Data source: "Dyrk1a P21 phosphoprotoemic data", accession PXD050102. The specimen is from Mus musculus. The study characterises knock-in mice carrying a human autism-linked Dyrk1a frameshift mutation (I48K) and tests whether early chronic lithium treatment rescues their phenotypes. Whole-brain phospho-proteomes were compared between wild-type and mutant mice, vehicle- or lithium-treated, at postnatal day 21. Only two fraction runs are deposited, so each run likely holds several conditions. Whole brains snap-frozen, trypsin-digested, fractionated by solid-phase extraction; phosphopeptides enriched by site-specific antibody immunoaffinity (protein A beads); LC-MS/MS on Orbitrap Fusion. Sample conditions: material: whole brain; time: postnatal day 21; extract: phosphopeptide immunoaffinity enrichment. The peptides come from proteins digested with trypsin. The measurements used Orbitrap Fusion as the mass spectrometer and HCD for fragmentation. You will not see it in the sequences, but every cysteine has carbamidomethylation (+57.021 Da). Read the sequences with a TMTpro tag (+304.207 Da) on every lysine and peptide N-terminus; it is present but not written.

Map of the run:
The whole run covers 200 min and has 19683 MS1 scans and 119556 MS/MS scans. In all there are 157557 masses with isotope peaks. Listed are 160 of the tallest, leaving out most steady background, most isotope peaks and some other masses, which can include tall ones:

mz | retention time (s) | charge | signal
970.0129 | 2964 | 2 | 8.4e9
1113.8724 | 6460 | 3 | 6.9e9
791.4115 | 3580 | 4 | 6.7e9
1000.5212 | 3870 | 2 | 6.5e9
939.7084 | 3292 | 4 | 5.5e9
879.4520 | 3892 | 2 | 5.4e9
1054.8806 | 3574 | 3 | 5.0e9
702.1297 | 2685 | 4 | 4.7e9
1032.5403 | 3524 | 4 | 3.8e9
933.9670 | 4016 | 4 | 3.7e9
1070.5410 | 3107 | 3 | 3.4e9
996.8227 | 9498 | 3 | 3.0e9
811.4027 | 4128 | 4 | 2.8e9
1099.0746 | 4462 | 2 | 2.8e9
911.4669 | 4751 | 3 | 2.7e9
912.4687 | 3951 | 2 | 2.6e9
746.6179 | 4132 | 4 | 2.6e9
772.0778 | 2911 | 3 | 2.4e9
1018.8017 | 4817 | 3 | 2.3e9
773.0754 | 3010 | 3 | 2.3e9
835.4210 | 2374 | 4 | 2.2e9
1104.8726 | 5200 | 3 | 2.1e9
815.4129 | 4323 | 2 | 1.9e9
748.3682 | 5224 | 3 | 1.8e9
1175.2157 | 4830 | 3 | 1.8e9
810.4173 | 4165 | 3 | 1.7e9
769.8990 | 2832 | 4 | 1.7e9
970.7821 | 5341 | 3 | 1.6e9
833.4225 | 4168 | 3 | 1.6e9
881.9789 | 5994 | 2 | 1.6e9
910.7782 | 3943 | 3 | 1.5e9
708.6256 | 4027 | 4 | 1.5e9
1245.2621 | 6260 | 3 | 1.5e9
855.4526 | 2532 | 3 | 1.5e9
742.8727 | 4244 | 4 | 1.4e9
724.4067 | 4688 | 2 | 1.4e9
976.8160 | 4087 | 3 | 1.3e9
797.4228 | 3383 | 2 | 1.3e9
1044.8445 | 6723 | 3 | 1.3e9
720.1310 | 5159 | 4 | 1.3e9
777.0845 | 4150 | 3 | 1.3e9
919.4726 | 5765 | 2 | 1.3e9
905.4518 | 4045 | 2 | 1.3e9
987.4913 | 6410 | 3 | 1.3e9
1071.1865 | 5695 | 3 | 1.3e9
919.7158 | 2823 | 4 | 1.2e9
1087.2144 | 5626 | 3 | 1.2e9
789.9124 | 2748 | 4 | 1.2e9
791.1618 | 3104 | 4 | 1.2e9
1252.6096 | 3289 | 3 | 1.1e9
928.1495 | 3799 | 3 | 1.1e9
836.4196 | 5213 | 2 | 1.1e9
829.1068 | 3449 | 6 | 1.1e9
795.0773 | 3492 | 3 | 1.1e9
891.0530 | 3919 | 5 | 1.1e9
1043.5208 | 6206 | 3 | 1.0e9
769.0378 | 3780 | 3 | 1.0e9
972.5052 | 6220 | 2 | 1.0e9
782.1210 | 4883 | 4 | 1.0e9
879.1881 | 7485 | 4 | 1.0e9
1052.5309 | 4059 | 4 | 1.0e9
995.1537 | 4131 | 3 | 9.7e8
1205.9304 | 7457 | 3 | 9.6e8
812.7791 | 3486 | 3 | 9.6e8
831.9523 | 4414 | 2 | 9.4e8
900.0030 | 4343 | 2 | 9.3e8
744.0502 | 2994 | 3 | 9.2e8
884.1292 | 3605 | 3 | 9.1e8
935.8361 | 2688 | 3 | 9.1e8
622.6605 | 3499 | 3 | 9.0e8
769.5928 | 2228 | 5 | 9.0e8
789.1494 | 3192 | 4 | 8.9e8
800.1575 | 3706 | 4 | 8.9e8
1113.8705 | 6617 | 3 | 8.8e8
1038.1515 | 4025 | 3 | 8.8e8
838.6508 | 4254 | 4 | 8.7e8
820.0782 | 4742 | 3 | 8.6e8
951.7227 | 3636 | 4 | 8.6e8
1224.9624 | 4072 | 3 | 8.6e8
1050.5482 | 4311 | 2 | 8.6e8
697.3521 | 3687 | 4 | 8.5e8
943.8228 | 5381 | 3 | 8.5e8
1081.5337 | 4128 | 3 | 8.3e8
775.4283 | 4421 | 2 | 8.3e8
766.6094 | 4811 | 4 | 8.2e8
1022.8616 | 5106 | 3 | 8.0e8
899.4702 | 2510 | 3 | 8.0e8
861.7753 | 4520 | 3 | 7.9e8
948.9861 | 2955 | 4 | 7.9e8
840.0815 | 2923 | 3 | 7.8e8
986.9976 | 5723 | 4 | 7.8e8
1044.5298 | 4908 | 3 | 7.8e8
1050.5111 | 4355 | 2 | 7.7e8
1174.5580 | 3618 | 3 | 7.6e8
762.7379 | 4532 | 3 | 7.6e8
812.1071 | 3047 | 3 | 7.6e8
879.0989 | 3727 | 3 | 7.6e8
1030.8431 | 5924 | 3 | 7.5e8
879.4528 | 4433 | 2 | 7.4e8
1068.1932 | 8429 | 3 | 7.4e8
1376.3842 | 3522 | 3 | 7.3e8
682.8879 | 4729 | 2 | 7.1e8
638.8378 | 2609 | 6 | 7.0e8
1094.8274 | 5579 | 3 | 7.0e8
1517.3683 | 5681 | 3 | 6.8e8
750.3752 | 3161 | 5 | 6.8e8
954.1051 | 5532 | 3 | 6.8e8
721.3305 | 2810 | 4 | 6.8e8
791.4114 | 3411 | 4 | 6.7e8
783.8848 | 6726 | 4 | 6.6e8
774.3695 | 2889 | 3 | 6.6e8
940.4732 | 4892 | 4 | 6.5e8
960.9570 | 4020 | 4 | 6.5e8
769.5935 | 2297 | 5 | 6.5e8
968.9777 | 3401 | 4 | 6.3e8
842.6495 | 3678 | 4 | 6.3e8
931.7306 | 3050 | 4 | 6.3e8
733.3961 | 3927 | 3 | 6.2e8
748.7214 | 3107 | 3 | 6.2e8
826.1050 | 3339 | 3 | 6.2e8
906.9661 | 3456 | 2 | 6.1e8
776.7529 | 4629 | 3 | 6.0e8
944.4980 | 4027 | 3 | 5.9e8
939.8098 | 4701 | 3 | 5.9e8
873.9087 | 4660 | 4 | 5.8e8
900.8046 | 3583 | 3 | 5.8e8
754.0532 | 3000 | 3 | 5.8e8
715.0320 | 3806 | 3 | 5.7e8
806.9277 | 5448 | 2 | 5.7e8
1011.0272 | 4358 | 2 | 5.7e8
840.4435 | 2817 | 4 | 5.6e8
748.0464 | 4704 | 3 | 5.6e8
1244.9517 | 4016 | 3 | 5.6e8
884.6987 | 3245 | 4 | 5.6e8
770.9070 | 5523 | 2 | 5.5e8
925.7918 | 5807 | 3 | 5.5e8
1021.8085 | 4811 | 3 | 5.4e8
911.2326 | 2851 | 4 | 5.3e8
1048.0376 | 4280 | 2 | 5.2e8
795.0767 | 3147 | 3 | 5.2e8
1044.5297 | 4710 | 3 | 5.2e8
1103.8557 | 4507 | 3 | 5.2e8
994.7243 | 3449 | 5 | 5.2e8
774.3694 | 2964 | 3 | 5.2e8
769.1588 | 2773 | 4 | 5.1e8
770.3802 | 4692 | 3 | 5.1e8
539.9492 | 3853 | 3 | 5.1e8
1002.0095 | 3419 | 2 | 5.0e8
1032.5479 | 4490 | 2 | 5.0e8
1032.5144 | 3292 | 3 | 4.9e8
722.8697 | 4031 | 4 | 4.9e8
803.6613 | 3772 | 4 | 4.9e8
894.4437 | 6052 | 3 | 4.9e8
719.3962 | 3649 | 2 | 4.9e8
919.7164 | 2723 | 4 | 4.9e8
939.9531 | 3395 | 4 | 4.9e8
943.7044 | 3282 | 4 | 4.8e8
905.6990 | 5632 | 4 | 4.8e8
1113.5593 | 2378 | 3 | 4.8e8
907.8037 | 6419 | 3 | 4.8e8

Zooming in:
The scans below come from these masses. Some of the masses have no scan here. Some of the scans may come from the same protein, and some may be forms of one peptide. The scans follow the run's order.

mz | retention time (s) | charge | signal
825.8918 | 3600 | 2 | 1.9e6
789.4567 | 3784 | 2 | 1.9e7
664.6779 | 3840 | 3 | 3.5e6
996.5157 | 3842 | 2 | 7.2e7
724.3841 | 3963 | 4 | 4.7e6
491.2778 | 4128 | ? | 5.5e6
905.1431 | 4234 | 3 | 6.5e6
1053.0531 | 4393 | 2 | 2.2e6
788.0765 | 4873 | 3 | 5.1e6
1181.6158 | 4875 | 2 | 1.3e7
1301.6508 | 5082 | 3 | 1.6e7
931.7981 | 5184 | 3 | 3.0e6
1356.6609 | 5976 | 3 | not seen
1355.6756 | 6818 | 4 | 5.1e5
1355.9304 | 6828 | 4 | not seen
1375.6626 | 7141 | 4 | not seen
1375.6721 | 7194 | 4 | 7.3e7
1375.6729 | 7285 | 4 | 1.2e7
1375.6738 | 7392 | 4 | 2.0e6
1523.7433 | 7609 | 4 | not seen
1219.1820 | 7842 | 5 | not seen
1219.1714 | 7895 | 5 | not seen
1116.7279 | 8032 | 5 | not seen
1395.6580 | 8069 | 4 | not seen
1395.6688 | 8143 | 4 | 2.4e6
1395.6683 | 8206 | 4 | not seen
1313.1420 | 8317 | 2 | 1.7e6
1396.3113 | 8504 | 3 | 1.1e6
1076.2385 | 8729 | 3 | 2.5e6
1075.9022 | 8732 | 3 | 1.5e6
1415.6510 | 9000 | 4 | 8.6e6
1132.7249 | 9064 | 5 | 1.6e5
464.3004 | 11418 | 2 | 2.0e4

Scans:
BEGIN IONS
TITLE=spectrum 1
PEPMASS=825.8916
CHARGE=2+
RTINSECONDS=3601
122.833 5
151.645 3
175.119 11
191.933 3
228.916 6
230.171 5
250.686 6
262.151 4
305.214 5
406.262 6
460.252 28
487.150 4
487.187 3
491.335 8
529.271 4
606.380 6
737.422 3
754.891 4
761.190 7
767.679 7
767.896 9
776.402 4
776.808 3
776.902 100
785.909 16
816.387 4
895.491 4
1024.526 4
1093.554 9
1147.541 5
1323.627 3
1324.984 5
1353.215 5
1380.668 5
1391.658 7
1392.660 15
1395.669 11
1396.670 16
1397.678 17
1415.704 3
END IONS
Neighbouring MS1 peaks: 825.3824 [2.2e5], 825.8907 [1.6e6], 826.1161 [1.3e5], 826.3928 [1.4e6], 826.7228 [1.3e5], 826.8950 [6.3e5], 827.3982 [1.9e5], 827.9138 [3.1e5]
Peak identities: y1 = 175.12; y2 = 262.15; y4 = 460.25; b1 = 406.26; b3 = 606.38; b4 = 737.42; b6 = 895.49; b7 = 1024.53; y5-H3PO4 = 529.27; y8-H3PO4 = 816.39; y11-H3PO4 = 1147.54; b8-H3PO4 = 1093.55; precursor-H3PO4²⁺ = 776.90; whole tag = 305.21
Call: TSLMSAES(ph)PTSR [99%]
Source protein: Presenilin-2 (Psen2, Q61144)

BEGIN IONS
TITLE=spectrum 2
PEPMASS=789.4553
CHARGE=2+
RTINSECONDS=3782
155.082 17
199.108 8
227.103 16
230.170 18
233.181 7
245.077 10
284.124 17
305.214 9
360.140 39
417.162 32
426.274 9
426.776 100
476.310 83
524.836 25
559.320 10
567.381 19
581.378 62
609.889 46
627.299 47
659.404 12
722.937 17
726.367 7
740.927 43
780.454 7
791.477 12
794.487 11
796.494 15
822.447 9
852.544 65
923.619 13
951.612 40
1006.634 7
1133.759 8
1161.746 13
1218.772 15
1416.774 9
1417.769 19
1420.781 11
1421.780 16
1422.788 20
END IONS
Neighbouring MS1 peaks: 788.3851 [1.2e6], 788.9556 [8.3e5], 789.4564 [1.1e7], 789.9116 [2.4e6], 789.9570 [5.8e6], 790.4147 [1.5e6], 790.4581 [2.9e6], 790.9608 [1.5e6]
Peak identities: y3 = 360.14; y4 = 417.16; y6 = 627.30; y7 = 726.37; b2 = 852.54; b3 = 951.61; b4²⁺ = 524.84; b5 = 1161.75; b5²⁺ = 581.38; b6 = 1218.77; b6²⁺ = 609.89; b8²⁺ = 722.94; y2-H2O = 245.08; a3 = 923.62; a5 = 1133.76; precursor-H2O²⁺ = 780.45; internal GP = 155.08; internal PE-CO = 199.11; internal PE = 227.10; internal GPE = 284.12; whole tag = 305.21
Call: KDVPLGPED [99%]
Source protein: Neurofascin (Nfasc, Q810U3)

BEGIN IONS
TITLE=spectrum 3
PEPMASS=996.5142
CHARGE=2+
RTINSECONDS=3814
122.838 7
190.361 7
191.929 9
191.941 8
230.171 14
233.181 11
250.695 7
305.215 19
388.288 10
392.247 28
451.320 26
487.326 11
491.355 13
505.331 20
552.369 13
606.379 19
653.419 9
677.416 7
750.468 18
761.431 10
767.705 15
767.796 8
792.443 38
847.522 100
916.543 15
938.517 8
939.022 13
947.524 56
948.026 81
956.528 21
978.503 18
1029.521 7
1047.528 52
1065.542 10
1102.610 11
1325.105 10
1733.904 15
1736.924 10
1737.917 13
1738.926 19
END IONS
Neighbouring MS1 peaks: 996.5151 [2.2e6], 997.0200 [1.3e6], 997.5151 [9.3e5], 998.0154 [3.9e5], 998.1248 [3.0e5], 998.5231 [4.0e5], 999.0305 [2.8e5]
Peak identities: y1 = 451.32; y2 = 552.37; y3 = 653.42; y4 = 750.47; y5 = 847.52; b1 = 392.25; b2 = 505.33; b3 = 606.38; b4 = 677.42; b5 = 792.44; b7 = 978.50; y6-H3PO4 = 916.54; y8-H3PO4 = 1102.61; b8-H3PO4 = 1047.53; precursor-H3PO4²⁺ = 947.52; whole tag = 305.22; precursor-H3PO4²⁺ M+1 = 948.03
Call: SITADGES(ph)PPTTK [99%]
Source protein: Voltage-dependent L-type calcium channel subunit alpha-1C (Cacna1c, Q01815)

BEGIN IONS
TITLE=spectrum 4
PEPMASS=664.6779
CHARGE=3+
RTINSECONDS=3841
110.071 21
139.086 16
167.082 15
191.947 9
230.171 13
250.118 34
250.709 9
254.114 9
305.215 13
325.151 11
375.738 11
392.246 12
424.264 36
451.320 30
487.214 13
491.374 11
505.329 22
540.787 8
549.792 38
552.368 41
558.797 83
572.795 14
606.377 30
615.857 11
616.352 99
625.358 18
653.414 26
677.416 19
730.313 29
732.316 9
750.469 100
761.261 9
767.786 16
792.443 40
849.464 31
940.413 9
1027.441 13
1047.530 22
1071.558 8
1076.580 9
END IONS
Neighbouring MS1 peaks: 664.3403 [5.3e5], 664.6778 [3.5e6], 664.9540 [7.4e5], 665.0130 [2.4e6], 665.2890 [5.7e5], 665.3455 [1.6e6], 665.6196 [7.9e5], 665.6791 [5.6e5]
The same neutral mass as scan 3, at another charge and at about the same time. Shared peaks include scan 3's b2, b3, b4, b5, y1, y2, y3 and y4.
Peak identities: y1 = 451.32; y2 = 552.37; y3 = 653.41; y4 = 750.47; y4²⁺ = 375.74; y5²⁺ = 424.26; b1 = 392.25; b2 = 505.33; b3 = 606.38; b4 = 677.42; b5 = 792.44; b6 = 849.46; b8-H3PO4 = 1047.53; whole tag = 305.22
Call: SITADGES(ph)PPTTK [99%]
Source protein: Voltage-dependent L-type calcium channel subunit alpha-1C (Cacna1c, Q01815)

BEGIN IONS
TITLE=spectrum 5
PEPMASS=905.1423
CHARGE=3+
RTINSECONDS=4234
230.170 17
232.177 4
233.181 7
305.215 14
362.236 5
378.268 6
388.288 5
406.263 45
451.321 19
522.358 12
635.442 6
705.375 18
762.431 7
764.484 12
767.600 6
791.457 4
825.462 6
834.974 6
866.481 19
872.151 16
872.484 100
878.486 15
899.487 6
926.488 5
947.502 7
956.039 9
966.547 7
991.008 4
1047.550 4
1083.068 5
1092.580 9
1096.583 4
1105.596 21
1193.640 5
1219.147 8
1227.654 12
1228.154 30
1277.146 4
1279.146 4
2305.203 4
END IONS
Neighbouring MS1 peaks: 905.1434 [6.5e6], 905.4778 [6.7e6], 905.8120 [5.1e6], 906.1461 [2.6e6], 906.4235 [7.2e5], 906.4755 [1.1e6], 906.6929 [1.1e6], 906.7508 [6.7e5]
Peak identities: y1 = 451.32; y2 = 522.36; y3 = 635.44; y4 = 764.48; y6 = 966.55; b1 = 406.26; b4 = 705.38; b6 = 947.50; b9²⁺ = 762.43; y8-H3PO4 = 1092.58; y10-H3PO4²⁺ = 791.46; y11-H3PO4²⁺ = 834.97; y13-H3PO4²⁺ = 956.04; y16-H3PO4²⁺ = 1105.60; b11-H3PO4²⁺ = 825.46; b13-H3PO4²⁺ = 926.49; b14-H3PO4²⁺ = 991.01; b15-H3PO4²⁺ = 1047.55; b16-H3PO4²⁺ = 1083.07; a1 = 378.27; precursor-H3PO4³⁺ = 872.48; whole tag = 305.22
Call: TPSDLESGKGS(ph)SDELAK [98%]
Source protein: Transmembrane protein 215 (Tmem215, A7E1Z1)

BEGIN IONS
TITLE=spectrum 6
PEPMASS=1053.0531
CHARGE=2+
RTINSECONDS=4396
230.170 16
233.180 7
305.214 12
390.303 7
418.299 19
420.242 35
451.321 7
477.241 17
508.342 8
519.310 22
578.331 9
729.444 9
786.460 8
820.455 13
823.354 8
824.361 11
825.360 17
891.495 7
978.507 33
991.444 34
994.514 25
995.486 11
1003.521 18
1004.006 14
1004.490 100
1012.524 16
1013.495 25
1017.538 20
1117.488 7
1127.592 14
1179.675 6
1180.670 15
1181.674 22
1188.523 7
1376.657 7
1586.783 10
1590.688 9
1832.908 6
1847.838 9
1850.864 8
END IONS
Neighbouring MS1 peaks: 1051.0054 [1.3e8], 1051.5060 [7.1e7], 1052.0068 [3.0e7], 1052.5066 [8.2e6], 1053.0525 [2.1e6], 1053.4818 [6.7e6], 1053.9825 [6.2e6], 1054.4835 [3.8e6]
Peak identities: y6 = 978.51; y10 = 1376.66; y12 = 1586.78; b1 = 420.24; b2 = 519.31; b4 = 729.44; b5 = 786.46; b8 = 1127.59; b10-NH3²⁺ = 820.46; whole tag = 305.21
Call: DVPLGPEDPKEEDG [80%] / something unlisted [20%]
Source protein: Neurofascin (Nfasc, Q810U3), if the peptide is right

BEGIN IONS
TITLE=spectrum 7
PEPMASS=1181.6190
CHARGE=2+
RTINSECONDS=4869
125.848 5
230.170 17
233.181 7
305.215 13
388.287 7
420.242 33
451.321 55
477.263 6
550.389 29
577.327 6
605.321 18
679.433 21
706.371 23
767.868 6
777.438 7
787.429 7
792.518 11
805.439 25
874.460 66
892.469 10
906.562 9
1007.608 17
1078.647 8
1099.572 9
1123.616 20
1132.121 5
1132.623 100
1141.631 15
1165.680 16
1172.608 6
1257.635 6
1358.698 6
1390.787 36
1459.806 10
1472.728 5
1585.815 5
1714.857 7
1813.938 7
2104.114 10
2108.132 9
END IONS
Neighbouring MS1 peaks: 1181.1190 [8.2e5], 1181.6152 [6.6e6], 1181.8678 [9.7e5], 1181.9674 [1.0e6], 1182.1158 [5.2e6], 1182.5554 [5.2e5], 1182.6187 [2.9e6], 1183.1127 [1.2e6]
Peak identities: y1 = 451.32; y2 = 550.39; y3 = 679.43; y4 = 792.52; y5 = 906.56; y6 = 1007.61; y7 = 1078.65; y8 = 1165.68; y10 = 1390.79; b1 = 420.24; b2 = 477.26; b3 = 605.32; b4 = 706.37; b5 = 805.44; y11-H3PO4 = 1459.81; b5-H2O = 787.43; b6-H3PO4 = 874.46; b8-H3PO4 = 1099.57; b10-H3PO4 = 1257.64; b11-H3PO4 = 1358.70; b12-H3PO4 = 1472.73; b13-H3PO4 = 1585.82; b14-H3PO4 = 1714.86; b15-H3PO4 = 1813.94; a3 = 577.33; a5 = 777.44; precursor-H3PO4²⁺ = 1132.62; precursor-H2O²⁺ = 1172.61; whole tag = 305.22
Call: DGQTVS(ph)PQSATNLEVK [99%]
Source protein: Electroneutral sodium bicarbonate exchanger 1 (Slc4a8, Q8JZR6)

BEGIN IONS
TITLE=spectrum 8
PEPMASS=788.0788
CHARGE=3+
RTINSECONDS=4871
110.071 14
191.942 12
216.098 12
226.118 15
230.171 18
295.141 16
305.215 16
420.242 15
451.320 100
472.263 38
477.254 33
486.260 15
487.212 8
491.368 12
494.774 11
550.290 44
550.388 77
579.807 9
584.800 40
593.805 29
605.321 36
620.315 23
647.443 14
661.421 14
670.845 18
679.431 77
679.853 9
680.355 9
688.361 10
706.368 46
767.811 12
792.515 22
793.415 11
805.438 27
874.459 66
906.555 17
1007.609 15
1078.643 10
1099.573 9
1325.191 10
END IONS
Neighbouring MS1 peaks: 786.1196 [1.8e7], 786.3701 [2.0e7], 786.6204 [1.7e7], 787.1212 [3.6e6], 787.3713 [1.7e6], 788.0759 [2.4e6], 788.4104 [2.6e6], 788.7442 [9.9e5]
The same neutral mass as scan 7, at another charge and at about the same time. The peaks in common include that scan's b5, y1, y2, y3, y4, y5, y6 and y7.
Peak identities: y1 = 451.32; y2 = 550.39; y3 = 679.43; y4 = 792.52; y5 = 906.56; y6 = 1007.61; y7 = 1078.64; b1 = 420.24; b3 = 605.32; b4 = 706.37; b5 = 805.44; y3-H2O = 661.42; b4-H2O = 688.36; b6-H3PO4 = 874.46; b8-H3PO4 = 1099.57; internal QS = 216.10; internal PQ = 226.12; whole tag = 305.22
Call: DGQTVS(ph)PQSATNLEVK [99%]
Source protein: Electroneutral sodium bicarbonate exchanger 1 (Slc4a8, Q8JZR6)

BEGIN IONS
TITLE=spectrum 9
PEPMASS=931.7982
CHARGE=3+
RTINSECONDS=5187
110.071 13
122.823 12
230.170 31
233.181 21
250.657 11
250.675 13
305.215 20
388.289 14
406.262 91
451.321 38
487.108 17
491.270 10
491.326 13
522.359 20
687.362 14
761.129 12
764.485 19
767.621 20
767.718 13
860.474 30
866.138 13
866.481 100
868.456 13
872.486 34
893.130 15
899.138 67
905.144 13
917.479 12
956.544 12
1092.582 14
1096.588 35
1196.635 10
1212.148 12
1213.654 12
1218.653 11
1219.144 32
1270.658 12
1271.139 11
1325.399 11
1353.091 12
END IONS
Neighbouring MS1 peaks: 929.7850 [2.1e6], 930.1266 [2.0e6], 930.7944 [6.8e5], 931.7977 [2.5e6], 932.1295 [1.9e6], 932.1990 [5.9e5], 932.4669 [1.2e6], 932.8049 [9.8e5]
Peak identities: y1 = 451.32; y2 = 522.36; y4 = 764.49; b1 = 406.26; y8-H3PO4 = 1092.58; b4-H3PO4 = 687.36; precursor-H3PO4³⁺ = 899.14; whole tag = 305.22
Call: TPS(ph)DLESGKGS(ph)SDELAK [35%] / TPS(ph)DLESGKGSS(ph)DELAK [35%] / TPSDLES(ph)GKGS(ph)SDELAK [5%] / TPSDLES(ph)GKGSS(ph)DELAK [5%] / something unlisted [20%]
Too few site-determining ions to place the modification firmly.
Source protein: Transmembrane protein 215 (Tmem215, A7E1Z1)

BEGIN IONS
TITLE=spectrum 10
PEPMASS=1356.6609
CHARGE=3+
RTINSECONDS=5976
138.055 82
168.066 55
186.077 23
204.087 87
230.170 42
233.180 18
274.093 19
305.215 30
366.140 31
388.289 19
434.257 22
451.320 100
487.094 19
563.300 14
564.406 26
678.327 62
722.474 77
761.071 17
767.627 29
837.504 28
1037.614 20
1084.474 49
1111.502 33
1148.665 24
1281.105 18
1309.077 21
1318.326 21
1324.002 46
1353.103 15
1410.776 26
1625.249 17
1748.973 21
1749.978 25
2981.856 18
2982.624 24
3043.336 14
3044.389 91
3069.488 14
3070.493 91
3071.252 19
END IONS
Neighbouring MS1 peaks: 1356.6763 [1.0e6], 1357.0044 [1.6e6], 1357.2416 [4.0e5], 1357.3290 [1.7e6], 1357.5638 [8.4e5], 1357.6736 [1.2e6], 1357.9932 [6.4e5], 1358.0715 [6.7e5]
Peak identities: y1 = 451.32; y2 = 564.41; y4 = 722.47; y5 = 837.50; y7 = 1037.61; y11 = 1410.78; y14 = 1748.97; b1 = 434.26; b2 = 563.30; b3 = 678.33; b7 = 1084.47; b14-H3PO4²⁺ = 1111.50; precursor-H3PO4³⁺ = 1324.00; whole tag = 305.22; y14 M+1 = 1749.98
Call: EEDGSFDYS(ph)DEDNKPLQGSQTSLDGTIK [80%] / something unlisted [20%]
Source protein: Neurofascin (Nfasc, Q810U3), if the peptide is right

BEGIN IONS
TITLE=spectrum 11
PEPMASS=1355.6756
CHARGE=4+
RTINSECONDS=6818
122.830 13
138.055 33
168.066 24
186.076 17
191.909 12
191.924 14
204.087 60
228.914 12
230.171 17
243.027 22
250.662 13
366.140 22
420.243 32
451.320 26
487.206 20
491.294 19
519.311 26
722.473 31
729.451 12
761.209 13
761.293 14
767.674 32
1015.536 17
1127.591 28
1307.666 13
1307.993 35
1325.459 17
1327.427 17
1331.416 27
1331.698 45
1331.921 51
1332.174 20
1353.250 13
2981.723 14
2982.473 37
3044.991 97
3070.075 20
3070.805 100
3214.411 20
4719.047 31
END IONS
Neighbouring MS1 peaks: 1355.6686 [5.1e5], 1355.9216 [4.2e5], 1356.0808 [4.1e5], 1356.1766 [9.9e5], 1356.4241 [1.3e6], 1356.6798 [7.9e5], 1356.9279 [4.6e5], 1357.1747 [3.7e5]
Peak identities: y1 = 451.32; y4 = 722.47; b1 = 420.24; b2 = 519.31; b4 = 729.45; b8 = 1127.59; b13²⁺ = 1015.54
Call: DVPLGPEDPKEEDGSFDY(ph)SDEDNKPLQGSQTSLDGTIK [20%] / DVPLGPEDPKEEDGSFDYSDEDNKPLQGSQTS(ph)LDGTIK [15%] / DVPLGPEDPKEEDGSFDYSDEDNKPLQGS(ph)QTSLDGTIK [5%] / DVPLGPEDPKEEDGSFDYS(ph)DEDNKPLQGSQTSLDGTIK [5%] / something unlisted [55%]
Too few site-determining ions to place the modification firmly.
Source protein: Neurofascin (Nfasc, Q810U3), if the peptide is right

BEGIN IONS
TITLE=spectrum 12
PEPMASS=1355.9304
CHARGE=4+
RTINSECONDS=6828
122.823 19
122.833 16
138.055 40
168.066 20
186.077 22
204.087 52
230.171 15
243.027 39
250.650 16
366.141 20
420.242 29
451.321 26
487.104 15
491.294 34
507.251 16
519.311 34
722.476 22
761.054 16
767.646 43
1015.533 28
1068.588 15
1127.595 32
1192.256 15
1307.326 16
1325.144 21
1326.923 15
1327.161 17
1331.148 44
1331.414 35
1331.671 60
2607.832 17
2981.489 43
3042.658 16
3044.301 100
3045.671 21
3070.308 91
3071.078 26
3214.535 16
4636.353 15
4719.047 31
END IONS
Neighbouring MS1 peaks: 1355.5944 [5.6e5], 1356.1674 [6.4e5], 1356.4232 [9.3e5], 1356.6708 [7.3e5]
Peak identities: y1 = 451.32; y4 = 722.48; b1 = 420.24; b2 = 519.31; b8 = 1127.60; b13²⁺ = 1015.53
Call: DVPLGPEDPKEEDGSFDY(ph)SDEDNKPLQGSQTSLDGTIK picked at isotope +1 [30%] / DVPLGPEDPKEEDGSFDYSDEDNKPLQGSQTS(ph)LDGTIK picked at isotope +1 [10%] / DVPLGPEDPKEEDGSFDYSDEDNKPLQGS(ph)QTSLDGTIK picked at isotope +1 [5%] / something unlisted [55%]
Too few site-determining ions to place the modification firmly.
Source protein: Neurofascin (Nfasc, Q810U3), if the peptide is right

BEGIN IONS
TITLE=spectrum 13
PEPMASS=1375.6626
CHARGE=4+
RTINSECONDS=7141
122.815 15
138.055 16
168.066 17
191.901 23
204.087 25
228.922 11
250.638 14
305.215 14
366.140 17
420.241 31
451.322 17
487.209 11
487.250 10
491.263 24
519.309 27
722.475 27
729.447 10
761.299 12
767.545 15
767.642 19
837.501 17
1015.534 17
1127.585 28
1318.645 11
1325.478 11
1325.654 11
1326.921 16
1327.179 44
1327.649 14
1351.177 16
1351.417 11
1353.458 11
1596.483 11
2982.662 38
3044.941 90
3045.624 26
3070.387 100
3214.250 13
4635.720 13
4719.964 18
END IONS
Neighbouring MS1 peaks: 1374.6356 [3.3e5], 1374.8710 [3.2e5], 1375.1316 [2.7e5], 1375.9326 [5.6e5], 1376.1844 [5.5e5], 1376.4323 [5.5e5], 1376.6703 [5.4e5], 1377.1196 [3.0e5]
Peak identities: y1 = 451.32; y4 = 722.48; y5 = 837.50; b1 = 420.24; b2 = 519.31; b4 = 729.45; b8 = 1127.59; b13²⁺ = 1015.53; precursor-H3PO4⁴⁺ = 1351.18; whole tag = 305.22; precursor-H3PO4⁴⁺ M+1 = 1351.42
Call: DVPLGPEDPKEEDGSFDYS(ph)DEDNKPLQGSQTS(ph)LDGTIK [5%] / DVPLGPEDPKEEDGSFDYSDEDNKPLQGS(ph)QTS(ph)LDGTIK [5%] / DVPLGPEDPKEEDGS(ph)FDYSDEDNKPLQGSQTS(ph)LDGTIK [5%] / DVPLGPEDPKEEDGSFDYS(ph)DEDNKPLQGS(ph)QTSLDGTIK [5%] / something unlisted [80%]
Too few site-determining ions to place the modification firmly.
Source protein: Neurofascin (Nfasc, Q810U3), if the peptide is right

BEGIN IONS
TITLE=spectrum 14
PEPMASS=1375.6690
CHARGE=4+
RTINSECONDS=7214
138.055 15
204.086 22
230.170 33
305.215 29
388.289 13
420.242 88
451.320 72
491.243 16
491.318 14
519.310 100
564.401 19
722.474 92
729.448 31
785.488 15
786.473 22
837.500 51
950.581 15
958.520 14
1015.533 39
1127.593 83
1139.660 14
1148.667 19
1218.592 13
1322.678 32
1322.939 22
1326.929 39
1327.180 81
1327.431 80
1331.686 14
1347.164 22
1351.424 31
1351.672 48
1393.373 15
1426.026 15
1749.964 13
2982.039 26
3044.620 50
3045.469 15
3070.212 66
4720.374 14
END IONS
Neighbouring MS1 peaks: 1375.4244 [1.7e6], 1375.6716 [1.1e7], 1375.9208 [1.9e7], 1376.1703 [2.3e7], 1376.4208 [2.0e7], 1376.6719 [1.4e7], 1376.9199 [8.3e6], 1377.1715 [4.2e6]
Peak identities: y1 = 451.32; y2 = 564.40; y4 = 722.47; y5 = 837.50; y6 = 950.58; b1 = 420.24; b2 = 519.31; b4 = 729.45; b5 = 786.47; b8 = 1127.59; b13²⁺ = 1015.53; a2 = 491.32; whole tag = 305.22
Call: DVPLGPEDPKEEDGSFDYSDEDNKPLQGS(ph)QTS(ph)LDGTIK [15%] / DVPLGPEDPKEEDGSFDYS(ph)DEDNKPLQGSQTS(ph)LDGTIK [10%] / DVPLGPEDPKEEDGSFDYS(ph)DEDNKPLQGS(ph)QTSLDGTIK [10%] / DVPLGPEDPKEEDGSFDYSDEDNKPLQGS(ph)QT(ph)SLDGTIK [10%] / something unlisted [55%]
Too few site-determining ions to place the modification firmly.
Source protein: Neurofascin (Nfasc, Q810U3), if the peptide is right

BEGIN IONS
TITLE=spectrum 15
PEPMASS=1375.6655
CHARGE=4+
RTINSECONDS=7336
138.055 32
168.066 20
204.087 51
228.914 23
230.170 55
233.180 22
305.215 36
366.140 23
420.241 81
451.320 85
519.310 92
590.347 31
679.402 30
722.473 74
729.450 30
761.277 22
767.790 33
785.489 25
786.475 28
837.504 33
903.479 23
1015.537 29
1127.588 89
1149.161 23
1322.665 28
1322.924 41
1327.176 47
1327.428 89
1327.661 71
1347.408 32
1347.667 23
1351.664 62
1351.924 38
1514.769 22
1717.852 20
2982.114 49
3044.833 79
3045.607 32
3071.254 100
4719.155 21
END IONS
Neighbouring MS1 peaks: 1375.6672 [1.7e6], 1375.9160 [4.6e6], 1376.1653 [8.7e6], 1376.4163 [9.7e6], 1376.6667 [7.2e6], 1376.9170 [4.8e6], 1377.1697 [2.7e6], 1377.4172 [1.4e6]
Peak identities: -
Call: no reliable match

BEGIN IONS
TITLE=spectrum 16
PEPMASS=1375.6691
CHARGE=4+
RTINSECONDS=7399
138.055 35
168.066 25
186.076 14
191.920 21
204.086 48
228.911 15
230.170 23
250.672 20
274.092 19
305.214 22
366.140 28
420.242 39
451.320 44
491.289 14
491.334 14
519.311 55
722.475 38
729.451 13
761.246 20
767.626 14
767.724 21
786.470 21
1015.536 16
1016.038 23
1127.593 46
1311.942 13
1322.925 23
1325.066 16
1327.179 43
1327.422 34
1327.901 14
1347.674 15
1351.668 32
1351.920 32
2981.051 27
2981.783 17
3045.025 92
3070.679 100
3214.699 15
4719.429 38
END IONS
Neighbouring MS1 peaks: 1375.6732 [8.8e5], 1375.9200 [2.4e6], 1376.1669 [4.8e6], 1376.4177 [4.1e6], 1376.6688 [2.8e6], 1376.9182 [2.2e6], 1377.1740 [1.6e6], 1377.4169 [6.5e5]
Peak identities: y1 = 451.32; y4 = 722.48; b1 = 420.24; b2 = 519.31; b4 = 729.45; b5 = 786.47; b8 = 1127.59; b13²⁺ = 1015.54; whole tag = 305.21; b13²⁺ M+1 = 1016.04
Call: DVPLGPEDPKEEDGSFDYS(ph)DEDNKPLQGSQTS(ph)LDGTIK [10%] / DVPLGPEDPKEEDGSFDYSDEDNKPLQGS(ph)QTS(ph)LDGTIK [10%] / DVPLGPEDPKEEDGS(ph)FDYSDEDNKPLQGSQTS(ph)LDGTIK [5%] / something unlisted [75%]
Too few site-determining ions to place the modification firmly.
Source protein: Neurofascin (Nfasc, Q810U3), if the peptide is right

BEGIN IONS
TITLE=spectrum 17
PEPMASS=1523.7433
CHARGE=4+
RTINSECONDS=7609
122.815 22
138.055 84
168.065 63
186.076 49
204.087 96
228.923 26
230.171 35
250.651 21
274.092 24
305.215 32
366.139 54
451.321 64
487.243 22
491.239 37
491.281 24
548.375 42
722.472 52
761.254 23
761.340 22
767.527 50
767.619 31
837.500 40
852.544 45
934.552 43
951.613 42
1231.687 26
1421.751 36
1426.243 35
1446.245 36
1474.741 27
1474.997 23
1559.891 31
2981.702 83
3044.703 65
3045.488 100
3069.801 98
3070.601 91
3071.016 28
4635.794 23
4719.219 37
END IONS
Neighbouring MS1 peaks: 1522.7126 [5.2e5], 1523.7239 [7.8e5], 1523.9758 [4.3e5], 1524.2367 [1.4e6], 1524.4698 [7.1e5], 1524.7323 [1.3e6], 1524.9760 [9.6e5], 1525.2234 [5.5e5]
Peak identities: y1 = 451.32; y4 = 722.47; y5 = 837.50; b2 = 852.54; b3 = 951.61; b9 = 1559.89; b14²⁺ = 1231.69; b18²⁺ = 1474.74; whole tag = 305.22
Call: KDVPLGPEDPKEEDGS(ph)FDYS(ph)DEDNKPLQGS(ph)QTS(ph)LDGTIK [10%] / KDVPLGPEDPKEEDGS(ph)FDYSDEDNKPLQGS(ph)QT(ph)S(ph)LDGTIK [10%] / KDVPLGPEDPKEEDGS(ph)FDYS(ph)DEDNKPLQGSQT(ph)S(ph)LDGTIK [5%] / KDVPLGPEDPKEEDGS(ph)FDYS(ph)DEDNKPLQGS(ph)QT(ph)SLDGTIK [5%] / something unlisted [70%]
Too few site-determining ions to place the modification firmly.
Source protein: Neurofascin (Nfasc, Q810U3), if the peptide is right

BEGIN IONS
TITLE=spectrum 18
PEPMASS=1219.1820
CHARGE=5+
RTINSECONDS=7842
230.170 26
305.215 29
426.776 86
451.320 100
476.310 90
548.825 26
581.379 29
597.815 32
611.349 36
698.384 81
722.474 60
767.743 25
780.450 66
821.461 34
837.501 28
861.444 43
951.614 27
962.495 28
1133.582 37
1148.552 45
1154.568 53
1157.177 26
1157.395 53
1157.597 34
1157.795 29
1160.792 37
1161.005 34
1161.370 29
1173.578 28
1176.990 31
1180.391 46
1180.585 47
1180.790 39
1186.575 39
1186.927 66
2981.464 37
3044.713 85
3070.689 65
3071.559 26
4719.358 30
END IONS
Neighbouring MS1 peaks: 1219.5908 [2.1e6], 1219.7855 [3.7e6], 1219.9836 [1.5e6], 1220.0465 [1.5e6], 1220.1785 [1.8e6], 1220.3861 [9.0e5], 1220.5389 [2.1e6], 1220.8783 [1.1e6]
Peak identities: y1 = 451.32; y4 = 722.47; y5 = 837.50; b2²⁺ = 426.78; b3 = 951.61; b3²⁺ = 476.31; b5²⁺ = 581.38; b9²⁺ = 780.45; b14³⁺ = 821.46; whole tag = 305.22
Call: KDVPLGPEDPKEEDGS(ph)FDYS(ph)DEDNKPLQGS(ph)QTS(ph)LDGTIK [10%] / KDVPLGPEDPKEEDGS(ph)FDYS(ph)DEDNKPLQGSQT(ph)S(ph)LDGTIK [5%] / KDVPLGPEDPKEEDGSFDYS(ph)DEDNKPLQGS(ph)QT(ph)S(ph)LDGTIK [5%] / KDVPLGPEDPKEEDGS(ph)FDYSDEDNKPLQGS(ph)QT(ph)S(ph)LDGTIK [5%] / something unlisted [75%]
Too few site-determining ions to place the modification firmly.
Source protein: Neurofascin (Nfasc, Q810U3), if the peptide is right

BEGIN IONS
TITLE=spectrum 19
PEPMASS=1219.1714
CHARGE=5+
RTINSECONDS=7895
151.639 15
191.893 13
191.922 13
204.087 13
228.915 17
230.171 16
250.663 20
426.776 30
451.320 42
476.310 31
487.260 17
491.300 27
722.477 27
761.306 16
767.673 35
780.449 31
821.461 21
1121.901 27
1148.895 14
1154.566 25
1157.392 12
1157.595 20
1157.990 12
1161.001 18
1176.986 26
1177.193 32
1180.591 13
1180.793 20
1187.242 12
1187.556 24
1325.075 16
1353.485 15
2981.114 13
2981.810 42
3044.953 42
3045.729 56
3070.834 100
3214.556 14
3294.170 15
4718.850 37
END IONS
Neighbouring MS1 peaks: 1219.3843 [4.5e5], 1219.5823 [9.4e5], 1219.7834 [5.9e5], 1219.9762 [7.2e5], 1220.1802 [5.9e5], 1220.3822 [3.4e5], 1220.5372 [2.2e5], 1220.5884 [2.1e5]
Peak identities: y1 = 451.32; y4 = 722.48; b2²⁺ = 426.78; b3²⁺ = 476.31; b9²⁺ = 780.45; b14³⁺ = 821.46
Call: KDVPLGPEDPKEEDGS(ph)FDYS(ph)DEDNKPLQGS(ph)QTS(ph)LDGTIK [10%] / KDVPLGPEDPKEEDGS(ph)FDYS(ph)DEDNKPLQGSQT(ph)S(ph)LDGTIK [5%] / KDVPLGPEDPKEEDGS(ph)FDYSDEDNKPLQGS(ph)QT(ph)S(ph)LDGTIK [5%] / KDVPLGPEDPKEEDGSFDYS(ph)DEDNKPLQGS(ph)QT(ph)S(ph)LDGTIK [5%] / something unlisted [75%]
Too few site-determining ions to place the modification firmly.
Source protein: Neurofascin (Nfasc, Q810U3), if the peptide is right

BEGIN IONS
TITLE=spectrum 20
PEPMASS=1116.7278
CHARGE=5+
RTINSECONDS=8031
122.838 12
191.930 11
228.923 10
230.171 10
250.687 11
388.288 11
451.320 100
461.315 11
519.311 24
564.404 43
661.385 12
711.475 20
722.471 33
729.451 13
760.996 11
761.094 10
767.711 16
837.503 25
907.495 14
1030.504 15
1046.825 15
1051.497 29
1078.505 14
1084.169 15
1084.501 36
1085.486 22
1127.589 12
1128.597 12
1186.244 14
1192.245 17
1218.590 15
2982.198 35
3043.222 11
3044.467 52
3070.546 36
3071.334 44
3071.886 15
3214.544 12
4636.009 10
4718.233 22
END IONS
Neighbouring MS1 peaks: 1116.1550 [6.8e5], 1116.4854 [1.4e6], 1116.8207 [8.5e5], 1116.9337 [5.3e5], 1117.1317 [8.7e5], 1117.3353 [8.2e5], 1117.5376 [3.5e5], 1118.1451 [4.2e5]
Peak identities: -
Call: unidentified

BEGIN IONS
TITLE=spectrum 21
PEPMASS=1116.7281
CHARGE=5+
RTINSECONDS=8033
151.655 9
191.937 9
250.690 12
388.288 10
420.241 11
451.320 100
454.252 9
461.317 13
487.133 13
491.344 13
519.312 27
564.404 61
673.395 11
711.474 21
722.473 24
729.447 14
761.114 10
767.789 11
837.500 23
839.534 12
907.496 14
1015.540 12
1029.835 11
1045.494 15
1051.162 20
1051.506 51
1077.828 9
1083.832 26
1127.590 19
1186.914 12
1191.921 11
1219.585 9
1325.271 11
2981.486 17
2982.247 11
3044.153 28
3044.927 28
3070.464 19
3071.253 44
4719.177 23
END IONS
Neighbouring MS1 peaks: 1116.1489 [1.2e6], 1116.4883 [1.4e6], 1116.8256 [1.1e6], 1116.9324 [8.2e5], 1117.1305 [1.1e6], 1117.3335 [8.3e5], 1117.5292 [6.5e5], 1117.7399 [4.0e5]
Peak identities: -
Call: unknown

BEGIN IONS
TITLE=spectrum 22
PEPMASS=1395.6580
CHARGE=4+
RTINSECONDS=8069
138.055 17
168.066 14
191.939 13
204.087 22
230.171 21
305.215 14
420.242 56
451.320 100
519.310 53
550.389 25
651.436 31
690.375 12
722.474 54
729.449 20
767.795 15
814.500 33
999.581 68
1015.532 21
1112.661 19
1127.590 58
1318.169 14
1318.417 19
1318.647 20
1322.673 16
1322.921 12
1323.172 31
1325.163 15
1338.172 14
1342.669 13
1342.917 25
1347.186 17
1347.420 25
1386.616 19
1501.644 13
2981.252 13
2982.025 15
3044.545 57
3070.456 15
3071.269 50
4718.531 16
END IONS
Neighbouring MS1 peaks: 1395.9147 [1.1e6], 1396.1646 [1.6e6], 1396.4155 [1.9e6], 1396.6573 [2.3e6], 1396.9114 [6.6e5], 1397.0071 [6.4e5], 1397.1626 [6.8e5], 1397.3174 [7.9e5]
Peak identities: -
Call: no peptide assigned

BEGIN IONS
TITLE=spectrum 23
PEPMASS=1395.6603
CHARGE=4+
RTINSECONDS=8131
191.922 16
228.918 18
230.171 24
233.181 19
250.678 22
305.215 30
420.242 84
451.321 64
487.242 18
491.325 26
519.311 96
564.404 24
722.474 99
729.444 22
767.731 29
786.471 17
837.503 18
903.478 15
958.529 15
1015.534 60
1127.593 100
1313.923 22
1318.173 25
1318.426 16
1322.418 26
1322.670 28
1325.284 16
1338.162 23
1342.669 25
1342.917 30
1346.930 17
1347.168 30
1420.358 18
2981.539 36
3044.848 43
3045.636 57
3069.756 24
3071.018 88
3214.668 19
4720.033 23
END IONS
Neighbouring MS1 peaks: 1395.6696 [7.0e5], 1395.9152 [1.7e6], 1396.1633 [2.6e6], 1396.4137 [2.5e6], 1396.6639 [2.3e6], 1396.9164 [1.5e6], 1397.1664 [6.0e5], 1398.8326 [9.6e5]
Peak identities: y1 = 451.32; y2 = 564.40; y4 = 722.47; y5 = 837.50; b1 = 420.24; b2 = 519.31; b4 = 729.44; b5 = 786.47; b8 = 1127.59; b13²⁺ = 1015.53; internal PKEED = 903.48; whole tag = 305.22
Call: DVPLGPEDPKEEDGSFDYS(ph)DEDNKPLQGS(ph)QTS(ph)LDGTIK [10%] / DVPLGPEDPKEEDGS(ph)FDYSDEDNKPLQGS(ph)QTS(ph)LDGTIK [10%] / DVPLGPEDPKEEDGS(ph)FDYS(ph)DEDNKPLQGSQTS(ph)LDGTIK [5%] / DVPLGPEDPKEEDGSFDYS(ph)DEDNKPLQGSQT(ph)S(ph)LDGTIK [5%] / something unlisted [70%]
Too few site-determining ions to place the modification firmly.
Source protein: Neurofascin (Nfasc, Q810U3), if the peptide is right

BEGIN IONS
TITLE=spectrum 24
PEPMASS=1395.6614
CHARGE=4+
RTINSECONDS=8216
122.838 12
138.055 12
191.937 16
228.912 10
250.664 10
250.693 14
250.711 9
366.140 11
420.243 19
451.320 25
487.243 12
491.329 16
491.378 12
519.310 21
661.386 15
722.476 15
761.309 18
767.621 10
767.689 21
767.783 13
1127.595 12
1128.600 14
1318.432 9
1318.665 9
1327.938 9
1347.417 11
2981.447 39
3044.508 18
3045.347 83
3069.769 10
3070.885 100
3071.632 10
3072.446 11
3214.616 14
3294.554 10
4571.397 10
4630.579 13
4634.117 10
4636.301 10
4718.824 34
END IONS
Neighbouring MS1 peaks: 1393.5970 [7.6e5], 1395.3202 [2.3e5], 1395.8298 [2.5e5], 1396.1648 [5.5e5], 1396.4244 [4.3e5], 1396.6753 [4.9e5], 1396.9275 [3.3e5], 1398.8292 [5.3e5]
Peak identities: -
Call: not identified

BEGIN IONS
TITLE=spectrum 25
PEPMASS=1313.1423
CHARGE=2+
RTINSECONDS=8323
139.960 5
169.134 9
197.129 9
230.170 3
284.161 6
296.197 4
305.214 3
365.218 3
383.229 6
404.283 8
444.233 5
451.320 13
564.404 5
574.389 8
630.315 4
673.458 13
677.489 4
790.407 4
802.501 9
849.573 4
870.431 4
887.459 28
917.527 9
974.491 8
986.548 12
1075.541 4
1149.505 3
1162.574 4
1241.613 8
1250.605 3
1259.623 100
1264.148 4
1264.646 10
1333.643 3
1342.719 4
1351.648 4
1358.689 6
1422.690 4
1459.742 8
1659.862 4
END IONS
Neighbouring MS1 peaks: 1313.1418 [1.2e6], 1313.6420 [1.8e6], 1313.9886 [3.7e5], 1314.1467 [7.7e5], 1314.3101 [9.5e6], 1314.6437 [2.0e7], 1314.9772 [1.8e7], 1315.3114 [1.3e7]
Peak identities: y1 = 451.32; y2 = 564.40; y3 = 677.49; y5 = 849.57; b9-H3PO4 = 1149.51; precursor-H3PO4²⁺ = 1264.15; whole tag = 305.21; precursor-H3PO4²⁺ M+1 = 1264.65
Call: GTGQS(ph)DDSDIWDDTALIK [50%] / GTGQSDDS(ph)DIWDDTALIK [35%] / something unlisted [15%]
Too few site-determining ions to place the modification firmly.
Source protein: Survival motor neuron protein (Smn1, P97801)

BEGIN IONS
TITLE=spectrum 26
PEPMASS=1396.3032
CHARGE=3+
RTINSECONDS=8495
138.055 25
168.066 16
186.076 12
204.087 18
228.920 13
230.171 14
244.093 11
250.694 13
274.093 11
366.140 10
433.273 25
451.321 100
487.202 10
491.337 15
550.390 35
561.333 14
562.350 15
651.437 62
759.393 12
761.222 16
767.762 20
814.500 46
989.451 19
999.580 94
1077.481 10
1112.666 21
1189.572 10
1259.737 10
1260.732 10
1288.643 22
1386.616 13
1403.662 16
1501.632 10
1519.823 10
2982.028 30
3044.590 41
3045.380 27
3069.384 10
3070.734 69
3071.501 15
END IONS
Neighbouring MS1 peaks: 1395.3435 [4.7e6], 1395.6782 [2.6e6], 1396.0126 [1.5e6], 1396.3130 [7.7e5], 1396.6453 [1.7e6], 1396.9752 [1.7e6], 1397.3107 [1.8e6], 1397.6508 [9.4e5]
Peak identities: y1 = 451.32; y2 = 550.39; y3 = 651.44; y4 = 814.50; y6 = 999.58; y7 = 1112.67; y8 = 1259.74; b1 = 433.27; b2 = 561.33; b9 = 1386.62; b10 = 1501.63; b4-H3PO4 = 759.39; b6-H3PO4 = 989.45; b8-H3PO4 = 1189.57; b9-H3PO4 = 1288.64; b10-H3PO4 = 1403.66; internal NE = 244.09; y8 M+1 = 1260.73
Call: QQES(ph)DDSLVDYGEGGEGQFNEDGSFIGQYTVK [85%] / something unlisted [15%]
Source protein: Neurofascin (Nfasc, Q810U3)

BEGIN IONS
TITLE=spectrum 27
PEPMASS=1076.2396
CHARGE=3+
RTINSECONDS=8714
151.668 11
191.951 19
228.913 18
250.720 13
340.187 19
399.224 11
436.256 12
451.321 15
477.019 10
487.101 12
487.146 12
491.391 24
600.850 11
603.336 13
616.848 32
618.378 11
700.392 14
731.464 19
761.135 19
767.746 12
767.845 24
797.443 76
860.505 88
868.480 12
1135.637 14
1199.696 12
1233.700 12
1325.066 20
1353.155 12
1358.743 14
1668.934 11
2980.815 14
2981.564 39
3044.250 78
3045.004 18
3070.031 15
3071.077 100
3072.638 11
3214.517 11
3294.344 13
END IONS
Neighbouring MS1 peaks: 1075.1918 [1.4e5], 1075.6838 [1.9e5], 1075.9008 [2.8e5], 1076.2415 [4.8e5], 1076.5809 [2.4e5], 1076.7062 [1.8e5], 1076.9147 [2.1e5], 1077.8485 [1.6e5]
Peak identities: y5 = 603.34; y6 = 700.39; y7 = 797.44; y7²⁺ = 399.22; y8 = 868.48; y11 = 1135.64; y12²⁺ = 616.85; b3 = 618.38; b4 = 731.46; b5 = 860.51; y14-H3PO4 = 1358.74; internal LEP = 340.19; internal PPGLA = 436.26
Call: ALELEPLELEGSLAGS(ph)PPGLAPPPPPHR picked at isotope +1 [85%] / something unlisted [15%]
Source protein: Proline-rich protein 7 (Prr7, Q3V0I2)

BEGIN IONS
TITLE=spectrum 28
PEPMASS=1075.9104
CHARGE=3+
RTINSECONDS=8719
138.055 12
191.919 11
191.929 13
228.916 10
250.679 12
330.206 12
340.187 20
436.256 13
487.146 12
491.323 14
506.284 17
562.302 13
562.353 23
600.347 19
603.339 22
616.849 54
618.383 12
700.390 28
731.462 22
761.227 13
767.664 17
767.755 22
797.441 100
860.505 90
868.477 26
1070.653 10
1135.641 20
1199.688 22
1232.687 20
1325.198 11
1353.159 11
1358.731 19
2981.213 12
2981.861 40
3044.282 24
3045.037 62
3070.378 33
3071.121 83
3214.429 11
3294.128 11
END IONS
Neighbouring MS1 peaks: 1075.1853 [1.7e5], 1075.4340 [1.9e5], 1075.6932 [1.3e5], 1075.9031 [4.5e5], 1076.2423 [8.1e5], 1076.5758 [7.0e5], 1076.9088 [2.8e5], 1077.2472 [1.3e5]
Peak identities: y4 = 506.28; y5 = 603.34; y6 = 700.39; y7 = 797.44; y8 = 868.48; y11 = 1135.64; y12 = 1232.69; y12²⁺ = 616.85; b3 = 618.38; b4 = 731.46; b5 = 860.51; b7 = 1070.65; b8 = 1199.69; y14-H3PO4 = 1358.73; internal LEP = 340.19; internal PPGLA = 436.26
Call: ALELEPLELEGSLAGS(ph)PPGLAPPPPPHR [90%]
Source protein: Proline-rich protein 7 (Prr7, Q3V0I2)

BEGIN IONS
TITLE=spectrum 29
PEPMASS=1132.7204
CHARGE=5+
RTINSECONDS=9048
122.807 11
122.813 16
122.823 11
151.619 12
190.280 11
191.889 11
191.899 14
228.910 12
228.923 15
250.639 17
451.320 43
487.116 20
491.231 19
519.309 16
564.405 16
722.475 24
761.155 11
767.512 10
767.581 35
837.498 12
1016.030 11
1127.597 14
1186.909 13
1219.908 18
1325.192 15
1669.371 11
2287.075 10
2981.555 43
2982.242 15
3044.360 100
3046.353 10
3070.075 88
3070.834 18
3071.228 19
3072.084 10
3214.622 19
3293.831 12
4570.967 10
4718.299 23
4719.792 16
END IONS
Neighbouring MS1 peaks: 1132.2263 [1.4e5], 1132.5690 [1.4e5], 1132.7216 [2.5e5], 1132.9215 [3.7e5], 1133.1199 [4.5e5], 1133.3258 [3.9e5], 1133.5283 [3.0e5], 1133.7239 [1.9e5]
Peak identities: y1 = 451.32; y2 = 564.41; y4 = 722.48; y5 = 837.50; b2 = 519.31; b8 = 1127.60
Call: DVPLGPEDPKEEDGS(ph)FDYS(ph)DEDNKPLQGS(ph)QTS(ph)LDGTIK [10%] / DVPLGPEDPKEEDGS(ph)FDYS(ph)DEDNKPLQGS(ph)QT(ph)SLDGTIK [5%] / DVPLGPEDPKEEDGS(ph)FDYSDEDNKPLQGS(ph)QT(ph)S(ph)LDGTIK [5%] / DVPLGPEDPKEEDGS(ph)FDYS(ph)DEDNKPLQGSQT(ph)S(ph)LDGTIK [5%] / something unlisted [75%]
Too few site-determining ions to place the modification firmly.
Source protein: Neurofascin (Nfasc, Q810U3), if the peptide is right

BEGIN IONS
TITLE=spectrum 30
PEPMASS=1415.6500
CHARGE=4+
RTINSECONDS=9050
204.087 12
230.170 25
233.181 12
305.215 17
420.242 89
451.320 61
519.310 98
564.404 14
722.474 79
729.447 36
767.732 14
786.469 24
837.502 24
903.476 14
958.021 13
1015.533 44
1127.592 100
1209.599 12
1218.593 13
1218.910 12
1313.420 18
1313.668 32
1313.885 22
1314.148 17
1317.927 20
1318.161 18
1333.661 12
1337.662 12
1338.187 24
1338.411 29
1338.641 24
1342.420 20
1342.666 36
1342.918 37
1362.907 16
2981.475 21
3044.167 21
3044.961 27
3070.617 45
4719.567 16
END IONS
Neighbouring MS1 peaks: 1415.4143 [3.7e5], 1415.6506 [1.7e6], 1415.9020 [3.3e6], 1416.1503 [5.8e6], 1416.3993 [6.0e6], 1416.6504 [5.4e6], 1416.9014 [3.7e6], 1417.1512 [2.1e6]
Peak identities: y1 = 451.32; y2 = 564.40; y4 = 722.47; y5 = 837.50; b1 = 420.24; b2 = 519.31; b4 = 729.45; b5 = 786.47; b8 = 1127.59; b12²⁺ = 958.02; b13²⁺ = 1015.53; b17-H3PO4²⁺ = 1209.60; internal PKEED = 903.48; whole tag = 305.22
Call: DVPLGPEDPKEEDGS(ph)FDYS(ph)DEDNKPLQGS(ph)QTS(ph)LDGTIK [15%] / DVPLGPEDPKEEDGS(ph)FDYSDEDNKPLQGS(ph)QT(ph)S(ph)LDGTIK [15%] / DVPLGPEDPKEEDGS(ph)FDYS(ph)DEDNKPLQGSQT(ph)S(ph)LDGTIK [10%] / DVPLGPEDPKEEDGSFDYS(ph)DEDNKPLQGS(ph)QT(ph)S(ph)LDGTIK [10%] / something unlisted [50%]
Too few site-determining ions to place the modification firmly.
Source protein: Neurofascin (Nfasc, Q810U3), if the peptide is right

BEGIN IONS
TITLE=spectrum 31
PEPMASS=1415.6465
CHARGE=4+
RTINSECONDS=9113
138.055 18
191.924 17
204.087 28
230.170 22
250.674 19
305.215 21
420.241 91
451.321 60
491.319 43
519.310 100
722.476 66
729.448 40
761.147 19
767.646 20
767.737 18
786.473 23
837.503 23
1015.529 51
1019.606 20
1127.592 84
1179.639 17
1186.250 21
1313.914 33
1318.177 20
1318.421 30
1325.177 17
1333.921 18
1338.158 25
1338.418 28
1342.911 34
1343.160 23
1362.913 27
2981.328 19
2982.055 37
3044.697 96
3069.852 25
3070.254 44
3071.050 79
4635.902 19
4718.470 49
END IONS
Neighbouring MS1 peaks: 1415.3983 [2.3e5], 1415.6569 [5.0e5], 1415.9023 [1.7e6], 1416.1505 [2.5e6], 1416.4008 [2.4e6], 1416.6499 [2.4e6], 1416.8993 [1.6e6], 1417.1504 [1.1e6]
Peak identities: y1 = 451.32; y4 = 722.48; y5 = 837.50; y20 = 2981.33; b1 = 420.24; b2 = 519.31; b4 = 729.45; b5 = 786.47; b8 = 1127.59; b13²⁺ = 1015.53; y7-H3PO4 = 1019.61; a2 = 491.32; whole tag = 305.22
Call: DVPLGPEDPKEEDGS(ph)FDYS(ph)DEDNKPLQGS(ph)QTS(ph)LDGTIK [20%] / DVPLGPEDPKEEDGSFDY(ph)S(ph)DEDNKPLQGS(ph)QTS(ph)LDGTIK [10%] / DVPLGPEDPKEEDGSFDYS(ph)DEDNKPLQGS(ph)QT(ph)S(ph)LDGTIK [10%] / DVPLGPEDPKEEDGS(ph)FDY(ph)SDEDNKPLQGS(ph)QTS(ph)LDGTIK [5%] / something unlisted [55%]
Too few site-determining ions to place the modification firmly.
Source protein: Neurofascin (Nfasc, Q810U3), if the peptide is right

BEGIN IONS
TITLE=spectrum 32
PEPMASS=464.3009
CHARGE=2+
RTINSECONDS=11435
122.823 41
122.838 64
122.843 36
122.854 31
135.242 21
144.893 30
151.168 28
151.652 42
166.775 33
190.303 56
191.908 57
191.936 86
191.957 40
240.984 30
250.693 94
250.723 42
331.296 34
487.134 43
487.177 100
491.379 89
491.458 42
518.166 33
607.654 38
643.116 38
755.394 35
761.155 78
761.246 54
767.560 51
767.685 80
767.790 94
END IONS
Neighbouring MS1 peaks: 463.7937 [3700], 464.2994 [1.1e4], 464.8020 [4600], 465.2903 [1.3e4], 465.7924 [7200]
Peak identities: -
Call: unknown

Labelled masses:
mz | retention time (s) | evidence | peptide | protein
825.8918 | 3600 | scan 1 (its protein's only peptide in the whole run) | TSLMSAES(ph)PTSR | Psen2 (rests on one peptide)
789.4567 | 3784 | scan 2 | KDVPLGPED | Nfasc
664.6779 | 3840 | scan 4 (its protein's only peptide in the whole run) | SITADGES(ph)PPTTK | Cacna1c (rests on one peptide)
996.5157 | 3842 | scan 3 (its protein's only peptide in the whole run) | SITADGES(ph)PPTTK | Cacna1c (rests on one peptide)
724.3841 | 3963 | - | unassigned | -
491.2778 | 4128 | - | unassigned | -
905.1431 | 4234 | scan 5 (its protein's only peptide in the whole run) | TPSDLESGKGS(ph)SDELAK | Tmem215 (rests on one peptide)
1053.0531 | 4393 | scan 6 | DVPLGPEDPKEEDG (uncertain) | Nfasc, if the peptide is right
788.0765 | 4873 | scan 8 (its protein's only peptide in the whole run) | DGQTVS(ph)PQSATNLEVK | Slc4a8 (rests on one peptide)
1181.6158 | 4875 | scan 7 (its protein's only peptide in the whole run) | DGQTVS(ph)PQSATNLEVK | Slc4a8 (rests on one peptide)
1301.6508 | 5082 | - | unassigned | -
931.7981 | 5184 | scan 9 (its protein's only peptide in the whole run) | TPS(ph)DLESGKGS(ph)SDELAK (site uncertain) | Tmem215 (rests on one peptide)
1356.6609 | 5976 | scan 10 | EEDGSFDYS(ph)DEDNKPLQGSQTSLDGTIK (uncertain) | Nfasc, if the peptide is right
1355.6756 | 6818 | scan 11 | DVPLGPEDPKEEDGSFDY(ph)SDEDNKPLQGSQTSLDGTIK (only a guess) | Nfasc, if the peptide is right
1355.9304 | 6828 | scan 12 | DVPLGPEDPKEEDGSFDY(ph)SDEDNKPLQGSQTSLDGTIK picked at isotope +1 (only a guess) | Nfasc, if the peptide is right
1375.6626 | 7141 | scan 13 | DVPLGPEDPKEEDGSFDYS(ph)DEDNKPLQGSQTS(ph)LDGTIK (only a guess) | Nfasc, if the peptide is right
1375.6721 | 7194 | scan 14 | DVPLGPEDPKEEDGSFDYSDEDNKPLQGS(ph)QTS(ph)LDGTIK (only a guess) | Nfasc, if the peptide is right
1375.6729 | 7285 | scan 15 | unassigned | -
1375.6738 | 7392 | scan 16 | DVPLGPEDPKEEDGSFDYS(ph)DEDNKPLQGSQTS(ph)LDGTIK (only a guess) | Nfasc, if the peptide is right
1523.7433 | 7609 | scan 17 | KDVPLGPEDPKEEDGS(ph)FDYS(ph)DEDNKPLQGS(ph)QTS(ph)LDGTIK (only a guess) | Nfasc, if the peptide is right
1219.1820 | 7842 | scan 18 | KDVPLGPEDPKEEDGS(ph)FDYS(ph)DEDNKPLQGS(ph)QTS(ph)LDGTIK (only a guess) | Nfasc, if the peptide is right
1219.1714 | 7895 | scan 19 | KDVPLGPEDPKEEDGS(ph)FDYS(ph)DEDNKPLQGS(ph)QTS(ph)LDGTIK (only a guess) | Nfasc, if the peptide is right
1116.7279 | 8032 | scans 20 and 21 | unassigned | -
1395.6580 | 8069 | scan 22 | unassigned | -
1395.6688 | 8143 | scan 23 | DVPLGPEDPKEEDGSFDYS(ph)DEDNKPLQGS(ph)QTS(ph)LDGTIK (only a guess) | Nfasc, if the peptide is right
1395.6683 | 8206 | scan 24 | unassigned | -
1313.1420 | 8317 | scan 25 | GTGQS(ph)DDSDIWDDTALIK (site uncertain) | Smn1
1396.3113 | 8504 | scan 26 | QQES(ph)DDSLVDYGEGGEGQFNEDGSFIGQYTVK | Nfasc
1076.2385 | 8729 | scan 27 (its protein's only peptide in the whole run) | ALELEPLELEGSLAGS(ph)PPGLAPPPPPHR picked at isotope +1 | Prr7 (rests on one peptide)
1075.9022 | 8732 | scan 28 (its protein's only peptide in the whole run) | ALELEPLELEGSLAGS(ph)PPGLAPPPPPHR | Prr7 (rests on one peptide)
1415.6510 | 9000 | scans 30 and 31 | DVPLGPEDPKEEDGS(ph)FDYS(ph)DEDNKPLQGS(ph)QTS(ph)LDGTIK (only a guess) | Nfasc, if the peptide is right
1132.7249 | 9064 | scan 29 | DVPLGPEDPKEEDGS(ph)FDYS(ph)DEDNKPLQGS(ph)QTS(ph)LDGTIK (only a guess) | Nfasc, if the peptide is right
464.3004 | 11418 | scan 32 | unassigned | -

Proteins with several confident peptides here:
- Scans 2 and 26: 2 peptides of Neurofascin (Nfasc, Q810U3). These scans cover residues 1145-1153 and 1184-1215 of its 1240 residues. Scans 6, 10, 11, 12, 13, 14, 16, 17, 18, 19, 23, 29, 30 and 31 may belong here too.